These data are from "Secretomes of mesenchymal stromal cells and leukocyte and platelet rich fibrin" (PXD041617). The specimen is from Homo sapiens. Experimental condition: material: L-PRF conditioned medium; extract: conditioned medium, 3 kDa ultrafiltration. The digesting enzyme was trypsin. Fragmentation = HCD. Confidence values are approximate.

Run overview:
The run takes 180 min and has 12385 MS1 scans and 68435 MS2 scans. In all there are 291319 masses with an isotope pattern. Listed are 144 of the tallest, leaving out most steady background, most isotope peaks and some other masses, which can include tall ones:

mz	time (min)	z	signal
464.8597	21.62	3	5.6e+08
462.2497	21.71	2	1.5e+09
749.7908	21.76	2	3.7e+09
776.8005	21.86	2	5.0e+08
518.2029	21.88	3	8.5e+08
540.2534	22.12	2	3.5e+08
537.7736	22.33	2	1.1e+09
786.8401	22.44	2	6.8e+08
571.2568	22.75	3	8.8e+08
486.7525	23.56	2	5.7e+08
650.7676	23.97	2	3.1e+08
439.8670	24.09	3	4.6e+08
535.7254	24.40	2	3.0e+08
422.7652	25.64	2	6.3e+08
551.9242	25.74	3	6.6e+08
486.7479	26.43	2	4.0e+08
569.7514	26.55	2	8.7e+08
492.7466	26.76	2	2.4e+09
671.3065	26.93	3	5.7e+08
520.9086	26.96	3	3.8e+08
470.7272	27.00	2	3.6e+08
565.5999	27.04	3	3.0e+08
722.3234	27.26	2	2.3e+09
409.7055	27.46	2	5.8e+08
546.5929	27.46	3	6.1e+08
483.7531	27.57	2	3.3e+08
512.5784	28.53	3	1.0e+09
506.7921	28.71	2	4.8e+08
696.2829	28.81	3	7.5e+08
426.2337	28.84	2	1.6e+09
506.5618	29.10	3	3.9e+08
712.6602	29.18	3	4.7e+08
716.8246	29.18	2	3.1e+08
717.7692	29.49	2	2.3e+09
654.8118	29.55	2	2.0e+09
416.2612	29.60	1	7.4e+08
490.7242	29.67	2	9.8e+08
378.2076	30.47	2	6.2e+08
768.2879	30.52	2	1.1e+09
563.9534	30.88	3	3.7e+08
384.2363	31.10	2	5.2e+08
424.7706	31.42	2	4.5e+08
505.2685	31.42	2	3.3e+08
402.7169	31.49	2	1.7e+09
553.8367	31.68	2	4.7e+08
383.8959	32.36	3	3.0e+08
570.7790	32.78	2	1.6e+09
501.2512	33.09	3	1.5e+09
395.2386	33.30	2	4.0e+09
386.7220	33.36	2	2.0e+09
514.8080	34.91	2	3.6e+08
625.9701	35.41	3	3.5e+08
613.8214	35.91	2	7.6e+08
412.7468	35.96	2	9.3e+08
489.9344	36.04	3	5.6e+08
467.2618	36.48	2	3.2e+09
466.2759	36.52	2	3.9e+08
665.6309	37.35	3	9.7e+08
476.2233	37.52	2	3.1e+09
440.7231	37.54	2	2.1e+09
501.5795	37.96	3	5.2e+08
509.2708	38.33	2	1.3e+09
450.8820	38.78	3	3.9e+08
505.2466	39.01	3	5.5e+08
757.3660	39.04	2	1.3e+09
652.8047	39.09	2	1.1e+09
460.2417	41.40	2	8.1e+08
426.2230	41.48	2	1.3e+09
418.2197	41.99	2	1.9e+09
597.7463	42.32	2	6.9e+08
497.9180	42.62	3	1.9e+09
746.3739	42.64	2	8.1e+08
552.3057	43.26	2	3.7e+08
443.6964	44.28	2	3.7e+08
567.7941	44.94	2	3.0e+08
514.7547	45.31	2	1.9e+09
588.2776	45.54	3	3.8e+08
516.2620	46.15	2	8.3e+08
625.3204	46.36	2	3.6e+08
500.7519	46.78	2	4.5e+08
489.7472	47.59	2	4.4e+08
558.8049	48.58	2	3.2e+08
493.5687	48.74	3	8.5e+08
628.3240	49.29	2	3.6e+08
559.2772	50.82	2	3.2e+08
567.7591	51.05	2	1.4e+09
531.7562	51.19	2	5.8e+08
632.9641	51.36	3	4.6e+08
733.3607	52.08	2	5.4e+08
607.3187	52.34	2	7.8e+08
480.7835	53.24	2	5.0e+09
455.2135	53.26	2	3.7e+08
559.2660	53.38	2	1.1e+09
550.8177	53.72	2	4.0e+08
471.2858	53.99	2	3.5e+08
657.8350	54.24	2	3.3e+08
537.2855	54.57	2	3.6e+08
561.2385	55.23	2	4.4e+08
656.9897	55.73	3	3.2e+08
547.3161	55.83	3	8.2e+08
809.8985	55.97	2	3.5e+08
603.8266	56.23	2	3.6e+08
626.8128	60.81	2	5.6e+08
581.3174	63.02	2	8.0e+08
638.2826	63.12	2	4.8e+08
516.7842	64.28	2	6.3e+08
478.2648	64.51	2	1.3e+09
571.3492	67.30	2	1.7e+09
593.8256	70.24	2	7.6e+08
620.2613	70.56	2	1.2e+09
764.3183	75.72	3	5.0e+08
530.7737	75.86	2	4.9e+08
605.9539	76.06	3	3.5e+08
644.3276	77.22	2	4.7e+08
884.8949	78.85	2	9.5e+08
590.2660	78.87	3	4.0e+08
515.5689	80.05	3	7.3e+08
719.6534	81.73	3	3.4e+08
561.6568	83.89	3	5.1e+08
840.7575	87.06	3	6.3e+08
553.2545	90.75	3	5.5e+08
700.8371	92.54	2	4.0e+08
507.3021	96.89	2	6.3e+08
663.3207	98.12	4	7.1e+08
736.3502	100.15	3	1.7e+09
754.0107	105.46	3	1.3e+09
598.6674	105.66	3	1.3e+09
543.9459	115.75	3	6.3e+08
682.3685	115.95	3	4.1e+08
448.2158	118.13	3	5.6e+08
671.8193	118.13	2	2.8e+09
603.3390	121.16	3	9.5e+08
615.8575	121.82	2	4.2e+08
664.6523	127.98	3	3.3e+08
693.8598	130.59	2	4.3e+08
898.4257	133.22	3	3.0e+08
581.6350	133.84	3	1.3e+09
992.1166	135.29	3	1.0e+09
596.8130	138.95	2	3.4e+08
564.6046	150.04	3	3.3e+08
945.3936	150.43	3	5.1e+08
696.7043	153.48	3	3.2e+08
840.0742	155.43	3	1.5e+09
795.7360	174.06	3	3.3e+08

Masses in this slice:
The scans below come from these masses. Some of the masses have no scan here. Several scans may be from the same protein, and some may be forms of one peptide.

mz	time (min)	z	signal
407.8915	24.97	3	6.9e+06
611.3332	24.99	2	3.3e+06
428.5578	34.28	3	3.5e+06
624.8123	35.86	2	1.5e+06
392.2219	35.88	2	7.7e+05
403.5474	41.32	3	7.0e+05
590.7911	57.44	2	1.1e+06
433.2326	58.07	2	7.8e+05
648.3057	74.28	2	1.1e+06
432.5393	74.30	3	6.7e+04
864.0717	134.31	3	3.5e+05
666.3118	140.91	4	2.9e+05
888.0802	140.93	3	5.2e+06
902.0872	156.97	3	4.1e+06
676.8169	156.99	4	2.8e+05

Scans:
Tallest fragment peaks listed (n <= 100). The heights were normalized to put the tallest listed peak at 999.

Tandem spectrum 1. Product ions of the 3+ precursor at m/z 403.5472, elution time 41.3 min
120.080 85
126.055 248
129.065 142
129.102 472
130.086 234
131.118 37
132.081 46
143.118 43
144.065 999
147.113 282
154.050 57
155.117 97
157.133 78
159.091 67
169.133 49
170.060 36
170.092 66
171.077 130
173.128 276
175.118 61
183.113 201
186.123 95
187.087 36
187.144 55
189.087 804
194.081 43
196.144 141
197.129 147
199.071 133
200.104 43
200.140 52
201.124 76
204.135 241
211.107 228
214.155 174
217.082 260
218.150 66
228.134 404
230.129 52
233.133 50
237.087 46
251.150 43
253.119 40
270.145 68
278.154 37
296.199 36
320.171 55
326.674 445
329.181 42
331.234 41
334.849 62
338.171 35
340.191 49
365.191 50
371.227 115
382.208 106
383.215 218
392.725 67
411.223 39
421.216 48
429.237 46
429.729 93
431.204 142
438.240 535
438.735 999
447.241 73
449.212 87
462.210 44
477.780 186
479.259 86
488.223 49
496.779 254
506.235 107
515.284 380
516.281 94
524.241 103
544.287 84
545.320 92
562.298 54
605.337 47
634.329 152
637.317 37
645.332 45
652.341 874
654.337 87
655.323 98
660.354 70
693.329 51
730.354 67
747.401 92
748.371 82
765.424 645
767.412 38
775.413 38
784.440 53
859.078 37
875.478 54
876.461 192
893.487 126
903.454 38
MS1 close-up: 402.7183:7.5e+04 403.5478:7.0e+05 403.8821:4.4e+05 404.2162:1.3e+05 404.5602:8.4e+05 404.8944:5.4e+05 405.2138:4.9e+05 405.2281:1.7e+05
Fragment assignments:
147.113: y1
204.135: y2
515.284: y5
652.341: y6
326.674: y6++
765.424: y7
383.215: y7++
893.487: y8
447.241: y8++
496.779: y9++
217.082: b2
129.102: y1-H2O
130.086: y1-NH3
186.123: y2-H2O
270.145: y3-NH3
634.329: y6-H2O
875.478: y8-H2O
876.461: y8-NH3
438.240: y8-H2O++
438.735: y8-NH3++
199.071: b2-H2O
189.087: a2
169.133: internal IT[-18.0106]-CO
173.128: internal TV-CO
183.113: internal TV-H2O
197.129: internal IT[-18.0106]
200.140: internal VQ-CO
201.124: internal TV
228.134: internal VQ
251.150: internal IH
329.181: internal TVQ
449.212: internal HDIT[-18.0106]
479.259: internal IHDI
Candidate sequences:
1. DTVQIHDIT[-18.0106]GK | moderate, 75%
2. DTVQIHD[-18.0106]ITGK | very low, 15%
Same sequence; the site is what is uncertain.
Protein: Fibrinogen gamma chain (FGG, P02679)

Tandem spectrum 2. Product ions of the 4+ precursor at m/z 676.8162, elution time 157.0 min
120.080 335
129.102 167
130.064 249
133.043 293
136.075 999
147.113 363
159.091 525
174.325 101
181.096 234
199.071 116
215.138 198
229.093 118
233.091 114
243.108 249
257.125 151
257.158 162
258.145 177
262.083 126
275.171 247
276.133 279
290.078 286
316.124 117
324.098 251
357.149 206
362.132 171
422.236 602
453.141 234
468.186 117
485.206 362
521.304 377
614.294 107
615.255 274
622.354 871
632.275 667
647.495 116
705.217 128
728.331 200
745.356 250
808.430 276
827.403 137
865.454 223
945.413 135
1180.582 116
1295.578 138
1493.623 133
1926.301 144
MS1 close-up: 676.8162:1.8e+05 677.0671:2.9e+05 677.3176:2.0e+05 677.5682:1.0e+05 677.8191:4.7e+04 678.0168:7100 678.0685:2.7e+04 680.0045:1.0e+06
Fragment assignments:
147.113: y1
275.171: y2
422.236: y3
521.304: y4
622.354: y5
808.430: y6
865.454: y7
1180.582: y11
1295.578: y12
229.093: b2
357.149: b3
485.206: b4
632.275: b5
745.356: b6
129.102: y1-H2O
257.158: y2-H2O
258.145: y2-NH3
468.186: b4-NH3
615.255: b5-NH3
728.331: b6-NH3
827.403: b7-NH3
243.108: internal NQ
257.125: internal QQ
262.083: internal C[+57.0215]E-CO
276.133: internal QF
290.078: internal C[+57.0215]E
316.124: internal GSGN
324.098: internal YC[+57.0215]
453.141: internal YC[+57.0215]E
120.080: Imm-F
133.043: Imm-C(cam)
136.075: Imm-Y
159.091: Imm-W
Candidate sequences:
1. [+43.0058]-ANQQFLVYC[+57.0215]EIDGSGNGWTVFQK | high, 85%
Protein: Fibrinogen gamma chain (FGG, P02679)

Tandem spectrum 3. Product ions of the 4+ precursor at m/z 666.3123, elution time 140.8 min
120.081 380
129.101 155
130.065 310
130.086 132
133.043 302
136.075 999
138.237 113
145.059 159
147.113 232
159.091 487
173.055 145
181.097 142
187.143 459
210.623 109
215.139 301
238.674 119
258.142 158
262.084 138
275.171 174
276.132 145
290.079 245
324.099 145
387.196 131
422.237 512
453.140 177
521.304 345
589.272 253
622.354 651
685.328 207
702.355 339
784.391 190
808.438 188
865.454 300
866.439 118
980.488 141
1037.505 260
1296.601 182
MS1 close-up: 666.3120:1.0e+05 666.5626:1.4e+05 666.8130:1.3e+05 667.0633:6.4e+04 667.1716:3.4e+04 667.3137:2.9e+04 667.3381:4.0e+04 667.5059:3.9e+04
Relative to scan 2, the neutral mass is about 42.02 Da lighter. Recurring here: that scan's y1, y2, y3, y4, y5, y6 and y7.
Fragment assignments:
147.113: y1
275.171: y2
422.237: y3
521.304: y4
622.354: y5
808.438: y6
865.454: y7
980.488: y8
1037.505: y9
589.272: b5
702.355: b6
129.101: y1-H2O
130.086: y1-NH3
258.142: y2-NH3
685.328: b6-NH3
784.391: b7-NH3
145.059: internal GS
173.055: internal DG
262.084: internal C[+57.0215]E-CO
276.132: internal QF
290.079: internal C[+57.0215]E
324.099: internal YC[+57.0215]
453.140: internal YC[+57.0215]E
120.081: Imm-F
133.043: Imm-C(cam)
136.075: Imm-Y
159.091: Imm-W
Candidate sequences:
1. ANQQFLVYC[+57.0215]EIDGSGN[+0.9840]GWTVFQK | high, 95%
Protein: Fibrinogen gamma chain (FGG, P02679)

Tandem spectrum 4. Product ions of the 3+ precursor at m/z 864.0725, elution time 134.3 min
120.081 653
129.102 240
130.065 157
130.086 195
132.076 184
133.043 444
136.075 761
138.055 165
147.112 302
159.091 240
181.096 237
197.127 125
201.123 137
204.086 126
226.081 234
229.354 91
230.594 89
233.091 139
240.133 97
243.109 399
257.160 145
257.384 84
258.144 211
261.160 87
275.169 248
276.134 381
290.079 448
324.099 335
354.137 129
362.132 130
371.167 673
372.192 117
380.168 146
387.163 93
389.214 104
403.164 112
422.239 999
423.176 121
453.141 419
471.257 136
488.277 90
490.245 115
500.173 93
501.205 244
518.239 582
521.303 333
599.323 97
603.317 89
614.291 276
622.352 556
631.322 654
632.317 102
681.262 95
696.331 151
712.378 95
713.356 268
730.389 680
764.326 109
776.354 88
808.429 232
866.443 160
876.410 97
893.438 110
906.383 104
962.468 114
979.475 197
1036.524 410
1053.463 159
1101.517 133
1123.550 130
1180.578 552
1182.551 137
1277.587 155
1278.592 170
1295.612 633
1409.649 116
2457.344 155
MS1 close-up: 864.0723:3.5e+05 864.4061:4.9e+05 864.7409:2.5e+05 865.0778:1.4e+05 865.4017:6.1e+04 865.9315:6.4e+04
Relative to scan 3, the neutral mass is about 72.02 Da lighter. Shared peaks include scan 3's y1, y2, y3, y4, y5 and y6.
Fragment assignments:
147.112: y1
275.169: y2
422.239: y3
521.303: y4
261.160: y4++
622.352: y5
808.429: y6
490.245: y8++
1036.524: y9
1123.550: y10
1180.578: y11
243.109: b2
371.167: b3
518.239: b4
631.322: b5
730.389: b6
893.438: b7
1053.463: b8
1295.612: b10
129.102: y1-H2O
130.086: y1-NH3
257.160: y2-H2O
258.144: y2-NH3
962.468: y8-NH3
696.331: y13-NH3++
1101.517: y19-H2O++
226.081: b2-NH3
354.137: b3-NH3
501.205: b4-NH3
614.291: b5-NH3
712.378: b6-H2O
713.356: b6-NH3
876.410: b7-NH3
1277.587: b10-H2O
1278.592: b10-NH3
201.123: internal TV
276.134: internal QF
290.079: internal C[+57.0215]E
324.099: internal YC[+57.0215]
403.164: internal C[+57.0215]EI
453.141: internal YC[+57.0215]E
120.081: Imm-F
133.043: Imm-C(cam)
136.075: Imm-Y
159.091: Imm-W
Candidate sequences:
1. NQQFLVYC[+57.0215]EIDGSGNGWTVFQK | very high, 99%
Protein: Fibrinogen gamma chain (FGG, P02679)

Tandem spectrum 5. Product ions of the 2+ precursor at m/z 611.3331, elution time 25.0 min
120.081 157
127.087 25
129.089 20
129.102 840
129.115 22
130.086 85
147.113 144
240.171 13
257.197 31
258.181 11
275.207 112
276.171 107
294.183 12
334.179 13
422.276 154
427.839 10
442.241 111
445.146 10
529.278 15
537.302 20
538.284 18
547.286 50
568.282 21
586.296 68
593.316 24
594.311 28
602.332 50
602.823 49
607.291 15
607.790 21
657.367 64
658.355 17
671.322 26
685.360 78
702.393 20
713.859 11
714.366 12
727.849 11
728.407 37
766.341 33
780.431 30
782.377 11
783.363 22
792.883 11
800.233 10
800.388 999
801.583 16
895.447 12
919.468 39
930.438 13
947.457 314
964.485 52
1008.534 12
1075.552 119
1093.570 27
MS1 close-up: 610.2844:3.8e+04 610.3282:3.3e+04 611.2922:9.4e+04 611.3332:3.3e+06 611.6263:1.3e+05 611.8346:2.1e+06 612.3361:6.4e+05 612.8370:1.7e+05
Fragment assignments:
147.113: y1
275.207: y2
422.276: y3
537.302: y4
780.431: y7
895.447: y8
1008.534: y9
442.241: b3
586.296: b5
685.360: b6
800.388: b7
947.457: b8
1075.552: b9
538.284: b9++
129.102: y1-H2O
130.086: y1-NH3
257.197: y2-H2O
258.181: y2-NH3
568.282: b5-H2O
334.179: b6-H2O++
782.377: b7-H2O
783.363: b7-NH3
930.438: b8-NH3
529.278: b9-H2O++
657.367: a6
602.332: parent-H2O++
602.823: parent-NH3++
276.171: internal FK
120.081: Imm-F
129.115: Imm-R
Candidate sequences:
1. [+57.0215]-RLDGSVDFKK | high, 85%
Protein: Fibrinogen gamma chain (FGG, P02679)

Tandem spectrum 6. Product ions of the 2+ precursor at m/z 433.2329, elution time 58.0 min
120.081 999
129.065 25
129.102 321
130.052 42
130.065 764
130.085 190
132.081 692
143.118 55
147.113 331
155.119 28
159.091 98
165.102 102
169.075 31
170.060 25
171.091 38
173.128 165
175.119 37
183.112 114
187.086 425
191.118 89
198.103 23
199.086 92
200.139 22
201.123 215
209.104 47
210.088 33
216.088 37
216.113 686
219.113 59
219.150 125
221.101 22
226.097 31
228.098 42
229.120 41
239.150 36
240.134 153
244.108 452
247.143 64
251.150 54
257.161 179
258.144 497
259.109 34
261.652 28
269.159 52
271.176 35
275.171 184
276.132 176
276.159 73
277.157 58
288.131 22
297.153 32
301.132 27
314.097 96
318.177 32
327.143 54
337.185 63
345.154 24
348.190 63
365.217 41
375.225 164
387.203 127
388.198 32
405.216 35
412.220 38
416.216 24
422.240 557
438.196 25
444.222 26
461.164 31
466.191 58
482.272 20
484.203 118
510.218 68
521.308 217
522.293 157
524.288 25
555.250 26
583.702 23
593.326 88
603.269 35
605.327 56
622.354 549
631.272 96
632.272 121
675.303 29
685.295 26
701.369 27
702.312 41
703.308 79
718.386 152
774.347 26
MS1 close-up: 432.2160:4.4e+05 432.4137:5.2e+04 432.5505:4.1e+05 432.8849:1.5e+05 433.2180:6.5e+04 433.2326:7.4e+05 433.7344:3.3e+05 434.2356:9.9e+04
Against scan 4, the neutral mass is about 1724.74 Da lighter. The peaks in common include scan 4's y1, y2, y3, y4 and y5.
Fragment assignments:
147.113: y1
275.171: y2
422.240: y3
521.308: y4
622.354: y5
244.108: b2
345.154: b3
444.222: b4
129.102: y1-H2O
130.085: y1-NH3
257.161: y2-H2O
258.144: y2-NH3
405.216: y3-NH3
605.327: y5-NH3
226.097: b2-H2O
327.143: b3-H2O
216.113: a2
173.128: internal TV-CO
183.112: internal TV-H2O
201.123: internal TV
219.150: internal VF-CO
247.143: internal VF
276.132: internal FQ
348.190: internal TVF
387.203: internal WTV
120.081: Imm-F
159.091: Imm-W
Candidate sequences:
1. GWTVFQK | very high, 99%
Protein: Fibrinogen gamma chain (FGG, P02679)

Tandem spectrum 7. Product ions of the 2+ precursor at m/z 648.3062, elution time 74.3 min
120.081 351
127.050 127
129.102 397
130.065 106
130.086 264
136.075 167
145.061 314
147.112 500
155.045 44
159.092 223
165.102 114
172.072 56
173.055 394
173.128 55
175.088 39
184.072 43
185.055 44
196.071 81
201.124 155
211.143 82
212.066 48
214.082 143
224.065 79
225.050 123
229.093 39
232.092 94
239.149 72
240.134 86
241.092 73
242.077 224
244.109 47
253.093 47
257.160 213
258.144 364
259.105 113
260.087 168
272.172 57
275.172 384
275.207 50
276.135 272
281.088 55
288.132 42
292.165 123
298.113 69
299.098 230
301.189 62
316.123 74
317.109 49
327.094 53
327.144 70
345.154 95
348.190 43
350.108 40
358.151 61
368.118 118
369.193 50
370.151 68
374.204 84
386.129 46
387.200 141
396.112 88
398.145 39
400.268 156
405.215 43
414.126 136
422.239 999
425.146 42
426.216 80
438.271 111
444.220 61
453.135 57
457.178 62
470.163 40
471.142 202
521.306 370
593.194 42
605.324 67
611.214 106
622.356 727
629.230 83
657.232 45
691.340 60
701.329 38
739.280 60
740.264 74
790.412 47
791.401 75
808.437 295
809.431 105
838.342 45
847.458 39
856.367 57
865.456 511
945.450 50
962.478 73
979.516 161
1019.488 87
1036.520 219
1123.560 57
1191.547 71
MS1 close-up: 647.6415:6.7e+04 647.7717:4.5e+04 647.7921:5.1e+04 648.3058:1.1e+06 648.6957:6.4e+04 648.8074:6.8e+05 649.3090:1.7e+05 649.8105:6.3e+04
Compared with scan 6, this peptide measures about 430.15 Da heavier. Recurring here: that scan's y1, y2, y3, y4 and y5.
Fragment assignments:
147.112: y1
275.172: y2
422.239: y3
521.306: y4
622.356: y5
808.437: y6
865.456: y7
1036.520: y9
1123.560: y10
173.055: b2
260.087: b3
317.109: b4
129.102: y1-H2O
130.086: y1-NH3
257.160: y2-H2O
258.144: y2-NH3
405.215: y3-NH3
605.324: y5-NH3
791.401: y6-NH3
962.478: y8-NH3
1019.488: y9-NH3
155.045: b2-H2O
242.077: b3-H2O
299.098: b4-H2O
414.126: b5-NH3
470.163: b6-H2O
471.142: b6-NH3
657.232: b7-NH3
856.367: b9-H2O
145.061: a2
232.092: a3
172.072: internal GN
173.128: internal TV-CO
201.124: internal TV
229.093: internal GNG
241.092: internal SGN-H2O
244.109: internal GW
259.105: internal SGN
276.135: internal FQ
288.132: internal WT
316.123: internal GSGN
327.144: internal GWT-H2O
345.154: internal GWT
348.190: internal TVF
358.151: internal NGW
369.193: internal WTV-H2O
387.200: internal WTV
120.081: Imm-F
159.092: Imm-W
Candidate sequences:
1. DGSGNGWTVFQK | very high, 99%
Protein: Fibrinogen gamma chain (FGG, P02679)

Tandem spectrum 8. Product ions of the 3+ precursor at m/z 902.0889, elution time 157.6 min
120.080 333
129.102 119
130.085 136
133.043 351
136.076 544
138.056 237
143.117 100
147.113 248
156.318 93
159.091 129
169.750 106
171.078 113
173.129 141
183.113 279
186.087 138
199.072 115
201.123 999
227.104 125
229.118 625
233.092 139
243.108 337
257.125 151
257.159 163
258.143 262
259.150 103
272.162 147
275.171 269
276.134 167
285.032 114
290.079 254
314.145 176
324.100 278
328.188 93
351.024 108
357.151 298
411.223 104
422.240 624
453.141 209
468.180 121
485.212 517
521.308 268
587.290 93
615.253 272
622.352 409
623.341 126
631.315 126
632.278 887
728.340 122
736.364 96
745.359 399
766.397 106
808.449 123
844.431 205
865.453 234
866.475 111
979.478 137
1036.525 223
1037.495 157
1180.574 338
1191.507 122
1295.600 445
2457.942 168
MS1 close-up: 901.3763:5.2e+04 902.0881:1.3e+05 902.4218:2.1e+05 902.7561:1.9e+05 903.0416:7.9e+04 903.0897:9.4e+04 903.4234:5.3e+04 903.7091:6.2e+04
Fragment assignments:
147.113: y1
275.171: y2
422.240: y3
521.308: y4
622.352: y5
865.453: y7
1036.525: y9
1180.574: y11
1295.600: y12
357.151: b3
485.212: b4
632.278: b5
745.359: b6
844.431: b7
129.102: y1-H2O
130.085: y1-NH3
257.159: y2-H2O
258.143: y2-NH3
468.180: b4-NH3
615.253: b5-NH3
728.340: b6-NH3
173.129: internal TV-CO
183.113: internal TV-H2O
201.123: internal TV
229.118: internal ID
243.108: internal NQ
257.125: internal QQ
276.134: internal QF
290.079: internal C[+57.0215]E
324.100: internal YC[+57.0215]
453.141: internal YC[+57.0215]E
120.080: Imm-F
133.043: Imm-C(cam)
136.076: Imm-Y
159.091: Imm-W
Candidate sequences:
1. [+43.0058]-ANQQFLVYC[+57.0215]EIDGSGNGWTVFQK | very low, 35%
Protein: Fibrinogen gamma chain (FGG, P02679), if the peptide is right

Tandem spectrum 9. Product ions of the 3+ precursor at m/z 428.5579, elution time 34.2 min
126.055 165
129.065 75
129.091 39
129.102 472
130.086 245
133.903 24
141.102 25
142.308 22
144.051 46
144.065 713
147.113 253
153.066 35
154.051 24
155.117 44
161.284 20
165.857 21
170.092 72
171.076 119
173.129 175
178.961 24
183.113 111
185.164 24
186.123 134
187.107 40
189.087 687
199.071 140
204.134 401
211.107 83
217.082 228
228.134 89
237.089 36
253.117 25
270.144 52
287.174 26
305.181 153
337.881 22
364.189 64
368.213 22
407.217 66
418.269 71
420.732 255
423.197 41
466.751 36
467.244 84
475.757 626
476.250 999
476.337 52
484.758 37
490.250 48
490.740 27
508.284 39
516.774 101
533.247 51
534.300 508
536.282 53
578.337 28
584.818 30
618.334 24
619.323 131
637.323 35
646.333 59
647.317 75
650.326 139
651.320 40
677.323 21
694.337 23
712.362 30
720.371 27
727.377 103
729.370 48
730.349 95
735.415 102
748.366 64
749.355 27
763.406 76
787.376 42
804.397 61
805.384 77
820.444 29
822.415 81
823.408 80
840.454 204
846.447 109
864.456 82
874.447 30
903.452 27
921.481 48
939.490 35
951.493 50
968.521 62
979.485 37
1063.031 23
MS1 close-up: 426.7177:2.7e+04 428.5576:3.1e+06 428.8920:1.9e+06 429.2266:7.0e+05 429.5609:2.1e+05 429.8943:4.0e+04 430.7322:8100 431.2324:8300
Fragment assignments:
147.113: y1
204.134: y2
305.181: y3
418.269: y4
727.377: y6
364.189: y6++
840.454: y7
420.732: y7++
968.521: y8
484.758: y8++
534.300: y9++
584.818: y10++
217.082: b2
979.485: b8
490.250: b8++
129.102: y1-H2O
130.086: y1-NH3
186.123: y2-H2O
187.107: y2-NH3
287.174: y3-H2O
951.493: y8-NH3
475.757: y8-H2O++
476.250: y8-NH3++
199.071: b2-H2O
189.087: a2
228.134: internal VQ
423.197: internal IH[+57.0215]D
536.282: internal IH[+57.0215]DI
Candidate sequences:
1. DTVQIH[+57.0215]DITGK | moderate, 65%
2. DTVQIHD[+57.0215]ITGK | very low, 5%
Same sequence; the site is what is uncertain.
Protein: Fibrinogen gamma chain (FGG, P02679), if the peptide is right

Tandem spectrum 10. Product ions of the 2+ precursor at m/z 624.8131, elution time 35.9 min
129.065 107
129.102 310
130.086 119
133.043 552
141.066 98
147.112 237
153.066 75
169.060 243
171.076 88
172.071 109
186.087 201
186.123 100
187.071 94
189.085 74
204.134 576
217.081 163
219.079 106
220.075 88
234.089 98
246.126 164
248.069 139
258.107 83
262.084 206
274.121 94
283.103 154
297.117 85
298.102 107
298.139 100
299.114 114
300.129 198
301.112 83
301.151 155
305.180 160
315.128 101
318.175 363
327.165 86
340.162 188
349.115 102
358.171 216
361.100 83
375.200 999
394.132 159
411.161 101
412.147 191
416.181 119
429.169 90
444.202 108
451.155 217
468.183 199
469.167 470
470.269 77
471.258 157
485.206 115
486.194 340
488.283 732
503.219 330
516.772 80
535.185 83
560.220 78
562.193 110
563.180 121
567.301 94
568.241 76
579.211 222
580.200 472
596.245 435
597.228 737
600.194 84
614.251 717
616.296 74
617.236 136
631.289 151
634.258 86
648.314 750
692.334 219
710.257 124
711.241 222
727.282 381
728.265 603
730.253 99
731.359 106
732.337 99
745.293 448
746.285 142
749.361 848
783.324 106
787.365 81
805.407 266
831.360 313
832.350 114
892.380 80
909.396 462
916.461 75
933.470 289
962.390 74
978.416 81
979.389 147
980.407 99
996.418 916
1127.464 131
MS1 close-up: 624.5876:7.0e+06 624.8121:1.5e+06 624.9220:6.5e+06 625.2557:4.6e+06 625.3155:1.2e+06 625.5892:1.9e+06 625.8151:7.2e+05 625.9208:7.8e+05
Fragment assignments:
147.112: y1
204.134: y2
305.180: y3
692.334: y6
805.407: y7
933.470: y8
516.772: y9++
567.301: y10++
217.081: b2
444.202: b4
831.360: b7
416.181: b7++
129.102: y1-H2O
130.086: y1-NH3
186.123: y2-H2O
916.461: y8-NH3
298.139: b3-H2O
189.085: a2
616.296: parent-NH3++
Candidate sequences:
1. DTVQIHDITGK and a sodium ion in place of a proton (+21.982 Da), position not fixed by the fragments | low, 40%
Protein: Fibrinogen gamma chain (FGG, P02679), if the peptide is right

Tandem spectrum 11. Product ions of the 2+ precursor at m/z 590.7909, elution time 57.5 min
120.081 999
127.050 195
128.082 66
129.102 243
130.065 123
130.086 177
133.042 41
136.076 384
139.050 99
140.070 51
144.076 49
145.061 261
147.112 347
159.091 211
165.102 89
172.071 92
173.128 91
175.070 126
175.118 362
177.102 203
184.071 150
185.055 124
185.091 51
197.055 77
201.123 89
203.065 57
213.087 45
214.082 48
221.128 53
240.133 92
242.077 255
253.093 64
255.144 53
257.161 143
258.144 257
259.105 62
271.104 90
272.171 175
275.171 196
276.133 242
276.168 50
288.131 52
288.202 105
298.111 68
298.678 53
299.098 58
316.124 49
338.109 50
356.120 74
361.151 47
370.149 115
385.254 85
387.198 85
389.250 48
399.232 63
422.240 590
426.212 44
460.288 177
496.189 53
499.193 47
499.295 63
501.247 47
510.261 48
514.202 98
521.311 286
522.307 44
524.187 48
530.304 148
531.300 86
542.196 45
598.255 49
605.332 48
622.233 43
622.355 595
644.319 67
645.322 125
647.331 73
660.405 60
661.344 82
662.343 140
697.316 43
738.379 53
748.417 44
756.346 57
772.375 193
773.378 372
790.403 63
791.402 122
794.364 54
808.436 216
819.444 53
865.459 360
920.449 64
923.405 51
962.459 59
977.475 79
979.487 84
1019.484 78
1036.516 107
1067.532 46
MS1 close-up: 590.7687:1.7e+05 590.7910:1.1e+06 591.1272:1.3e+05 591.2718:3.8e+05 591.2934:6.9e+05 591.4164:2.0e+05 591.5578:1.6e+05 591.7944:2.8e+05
Compared with scan 7, the neutral mass is about 115.03 Da lighter. The peaks in common include that scan's y1, y2, y3, y4, y5, y6, y7 and y9. Shifted by that mass: that scan's b3 to 145.061 (b2 here).
Fragment assignments:
147.112: y1
275.171: y2
422.240: y3
521.311: y4
622.355: y5
808.436: y6
865.459: y7
979.487: y8
1036.516: y9
145.061: b2
316.124: b4
129.102: y1-H2O
130.086: y1-NH3
257.161: y2-H2O
258.144: y2-NH3
605.332: y5-NH3
791.402: y6-NH3
962.459: y8-NH3
1019.484: y9-NH3
127.050: b2-H2O
184.071: b3-H2O
298.111: b4-H2O
299.098: b4-NH3
356.120: b5-NH3
542.196: b6-NH3
288.131: a4
144.076: internal GN-CO
172.071: internal GN
173.128: internal TV-CO
201.123: internal TV
259.105: internal SGN
276.133: internal FQ
120.081: Imm-F
159.091: Imm-W
Candidate sequences:
1. GSGNGWTVFQK | very high, 99%
Protein: Fibrinogen gamma chain (FGG, P02679)

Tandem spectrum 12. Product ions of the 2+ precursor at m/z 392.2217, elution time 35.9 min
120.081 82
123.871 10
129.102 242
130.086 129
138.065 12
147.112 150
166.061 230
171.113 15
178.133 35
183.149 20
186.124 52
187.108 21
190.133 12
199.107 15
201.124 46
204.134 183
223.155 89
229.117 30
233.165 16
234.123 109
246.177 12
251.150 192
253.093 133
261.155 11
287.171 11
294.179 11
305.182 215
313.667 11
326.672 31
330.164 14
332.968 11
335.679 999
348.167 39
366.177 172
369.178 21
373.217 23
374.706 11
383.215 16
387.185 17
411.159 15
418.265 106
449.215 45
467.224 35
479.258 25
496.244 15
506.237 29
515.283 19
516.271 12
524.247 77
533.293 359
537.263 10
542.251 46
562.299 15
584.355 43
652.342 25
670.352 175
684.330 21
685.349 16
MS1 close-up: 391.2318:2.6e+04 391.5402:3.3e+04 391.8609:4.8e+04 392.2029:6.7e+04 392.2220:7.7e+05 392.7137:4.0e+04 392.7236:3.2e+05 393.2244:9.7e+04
Fragment assignments:
147.112: y1
204.134: y2
305.182: y3
418.265: y4
533.293: y5
670.352: y6
335.679: y6++
251.150: b2
366.177: b3
479.258: b4
129.102: y1-H2O
130.086: y1-NH3
186.124: y2-H2O
187.108: y2-NH3
287.171: y3-H2O
201.124: y4-NH3++
515.283: y5-H2O
516.271: y5-NH3
652.342: y6-H2O
326.672: y6-H2O++
348.167: b3-H2O
562.299: b5-H2O
223.155: a2
383.215: parent-H2O++
229.117: internal DI
253.093: internal HD
330.164: internal DIT
387.185: internal DITG
467.224: internal HDIT
Candidate sequences:
1. IHDITGK | very high, 99%
Protein: Fibrinogen gamma chain (FGG, P02679)

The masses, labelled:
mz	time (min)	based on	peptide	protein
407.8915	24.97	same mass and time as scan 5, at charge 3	[+57.0215]-RLDGSVDFKK	FGG
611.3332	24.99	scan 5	[+57.0215]-RLDGSVDFKK	FGG
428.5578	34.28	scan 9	DTVQIH[+57.0215]DITGK (uncertain)	FGG, if the peptide is right
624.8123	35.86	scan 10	DTVQIHDITGK and a sodium ion in place of a proton (+21.982 Da), position not fixed by the fragments (only a guess)	FGG, if the peptide is right
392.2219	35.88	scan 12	IHDITGK	FGG
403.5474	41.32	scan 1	DTVQIHDIT[-18.0106]GK (site uncertain)	FGG
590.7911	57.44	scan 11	GSGNGWTVFQK	FGG
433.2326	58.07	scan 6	GWTVFQK	FGG
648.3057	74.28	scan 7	DGSGNGWTVFQK	FGG
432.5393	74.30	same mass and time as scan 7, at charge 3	DGSGNGWTVFQK	FGG
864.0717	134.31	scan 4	NQQFLVYC[+57.0215]EIDGSGNGWTVFQK	FGG
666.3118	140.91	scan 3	ANQQFLVYC[+57.0215]EIDGSGN[+0.9840]GWTVFQK	FGG
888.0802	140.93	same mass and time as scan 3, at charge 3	ANQQFLVYC[+57.0215]EIDGSGN[+0.9840]GWTVFQK	FGG
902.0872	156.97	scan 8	[+43.0058]-ANQQFLVYC[+57.0215]EIDGSGNGWTVFQK (only a guess)	FGG, if the peptide is right
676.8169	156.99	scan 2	[+43.0058]-ANQQFLVYC[+57.0215]EIDGSGNGWTVFQK	FGG

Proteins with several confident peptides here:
- Scans 1, 2, 3, 4, 5, 6, 7, 11 and 12: 8 peptides of Fibrinogen gamma chain (FGG, P02679). These scans cover residues 167-177 and 200-232 of its 453 residues. Scans 8, 9 and 10 may belong here too.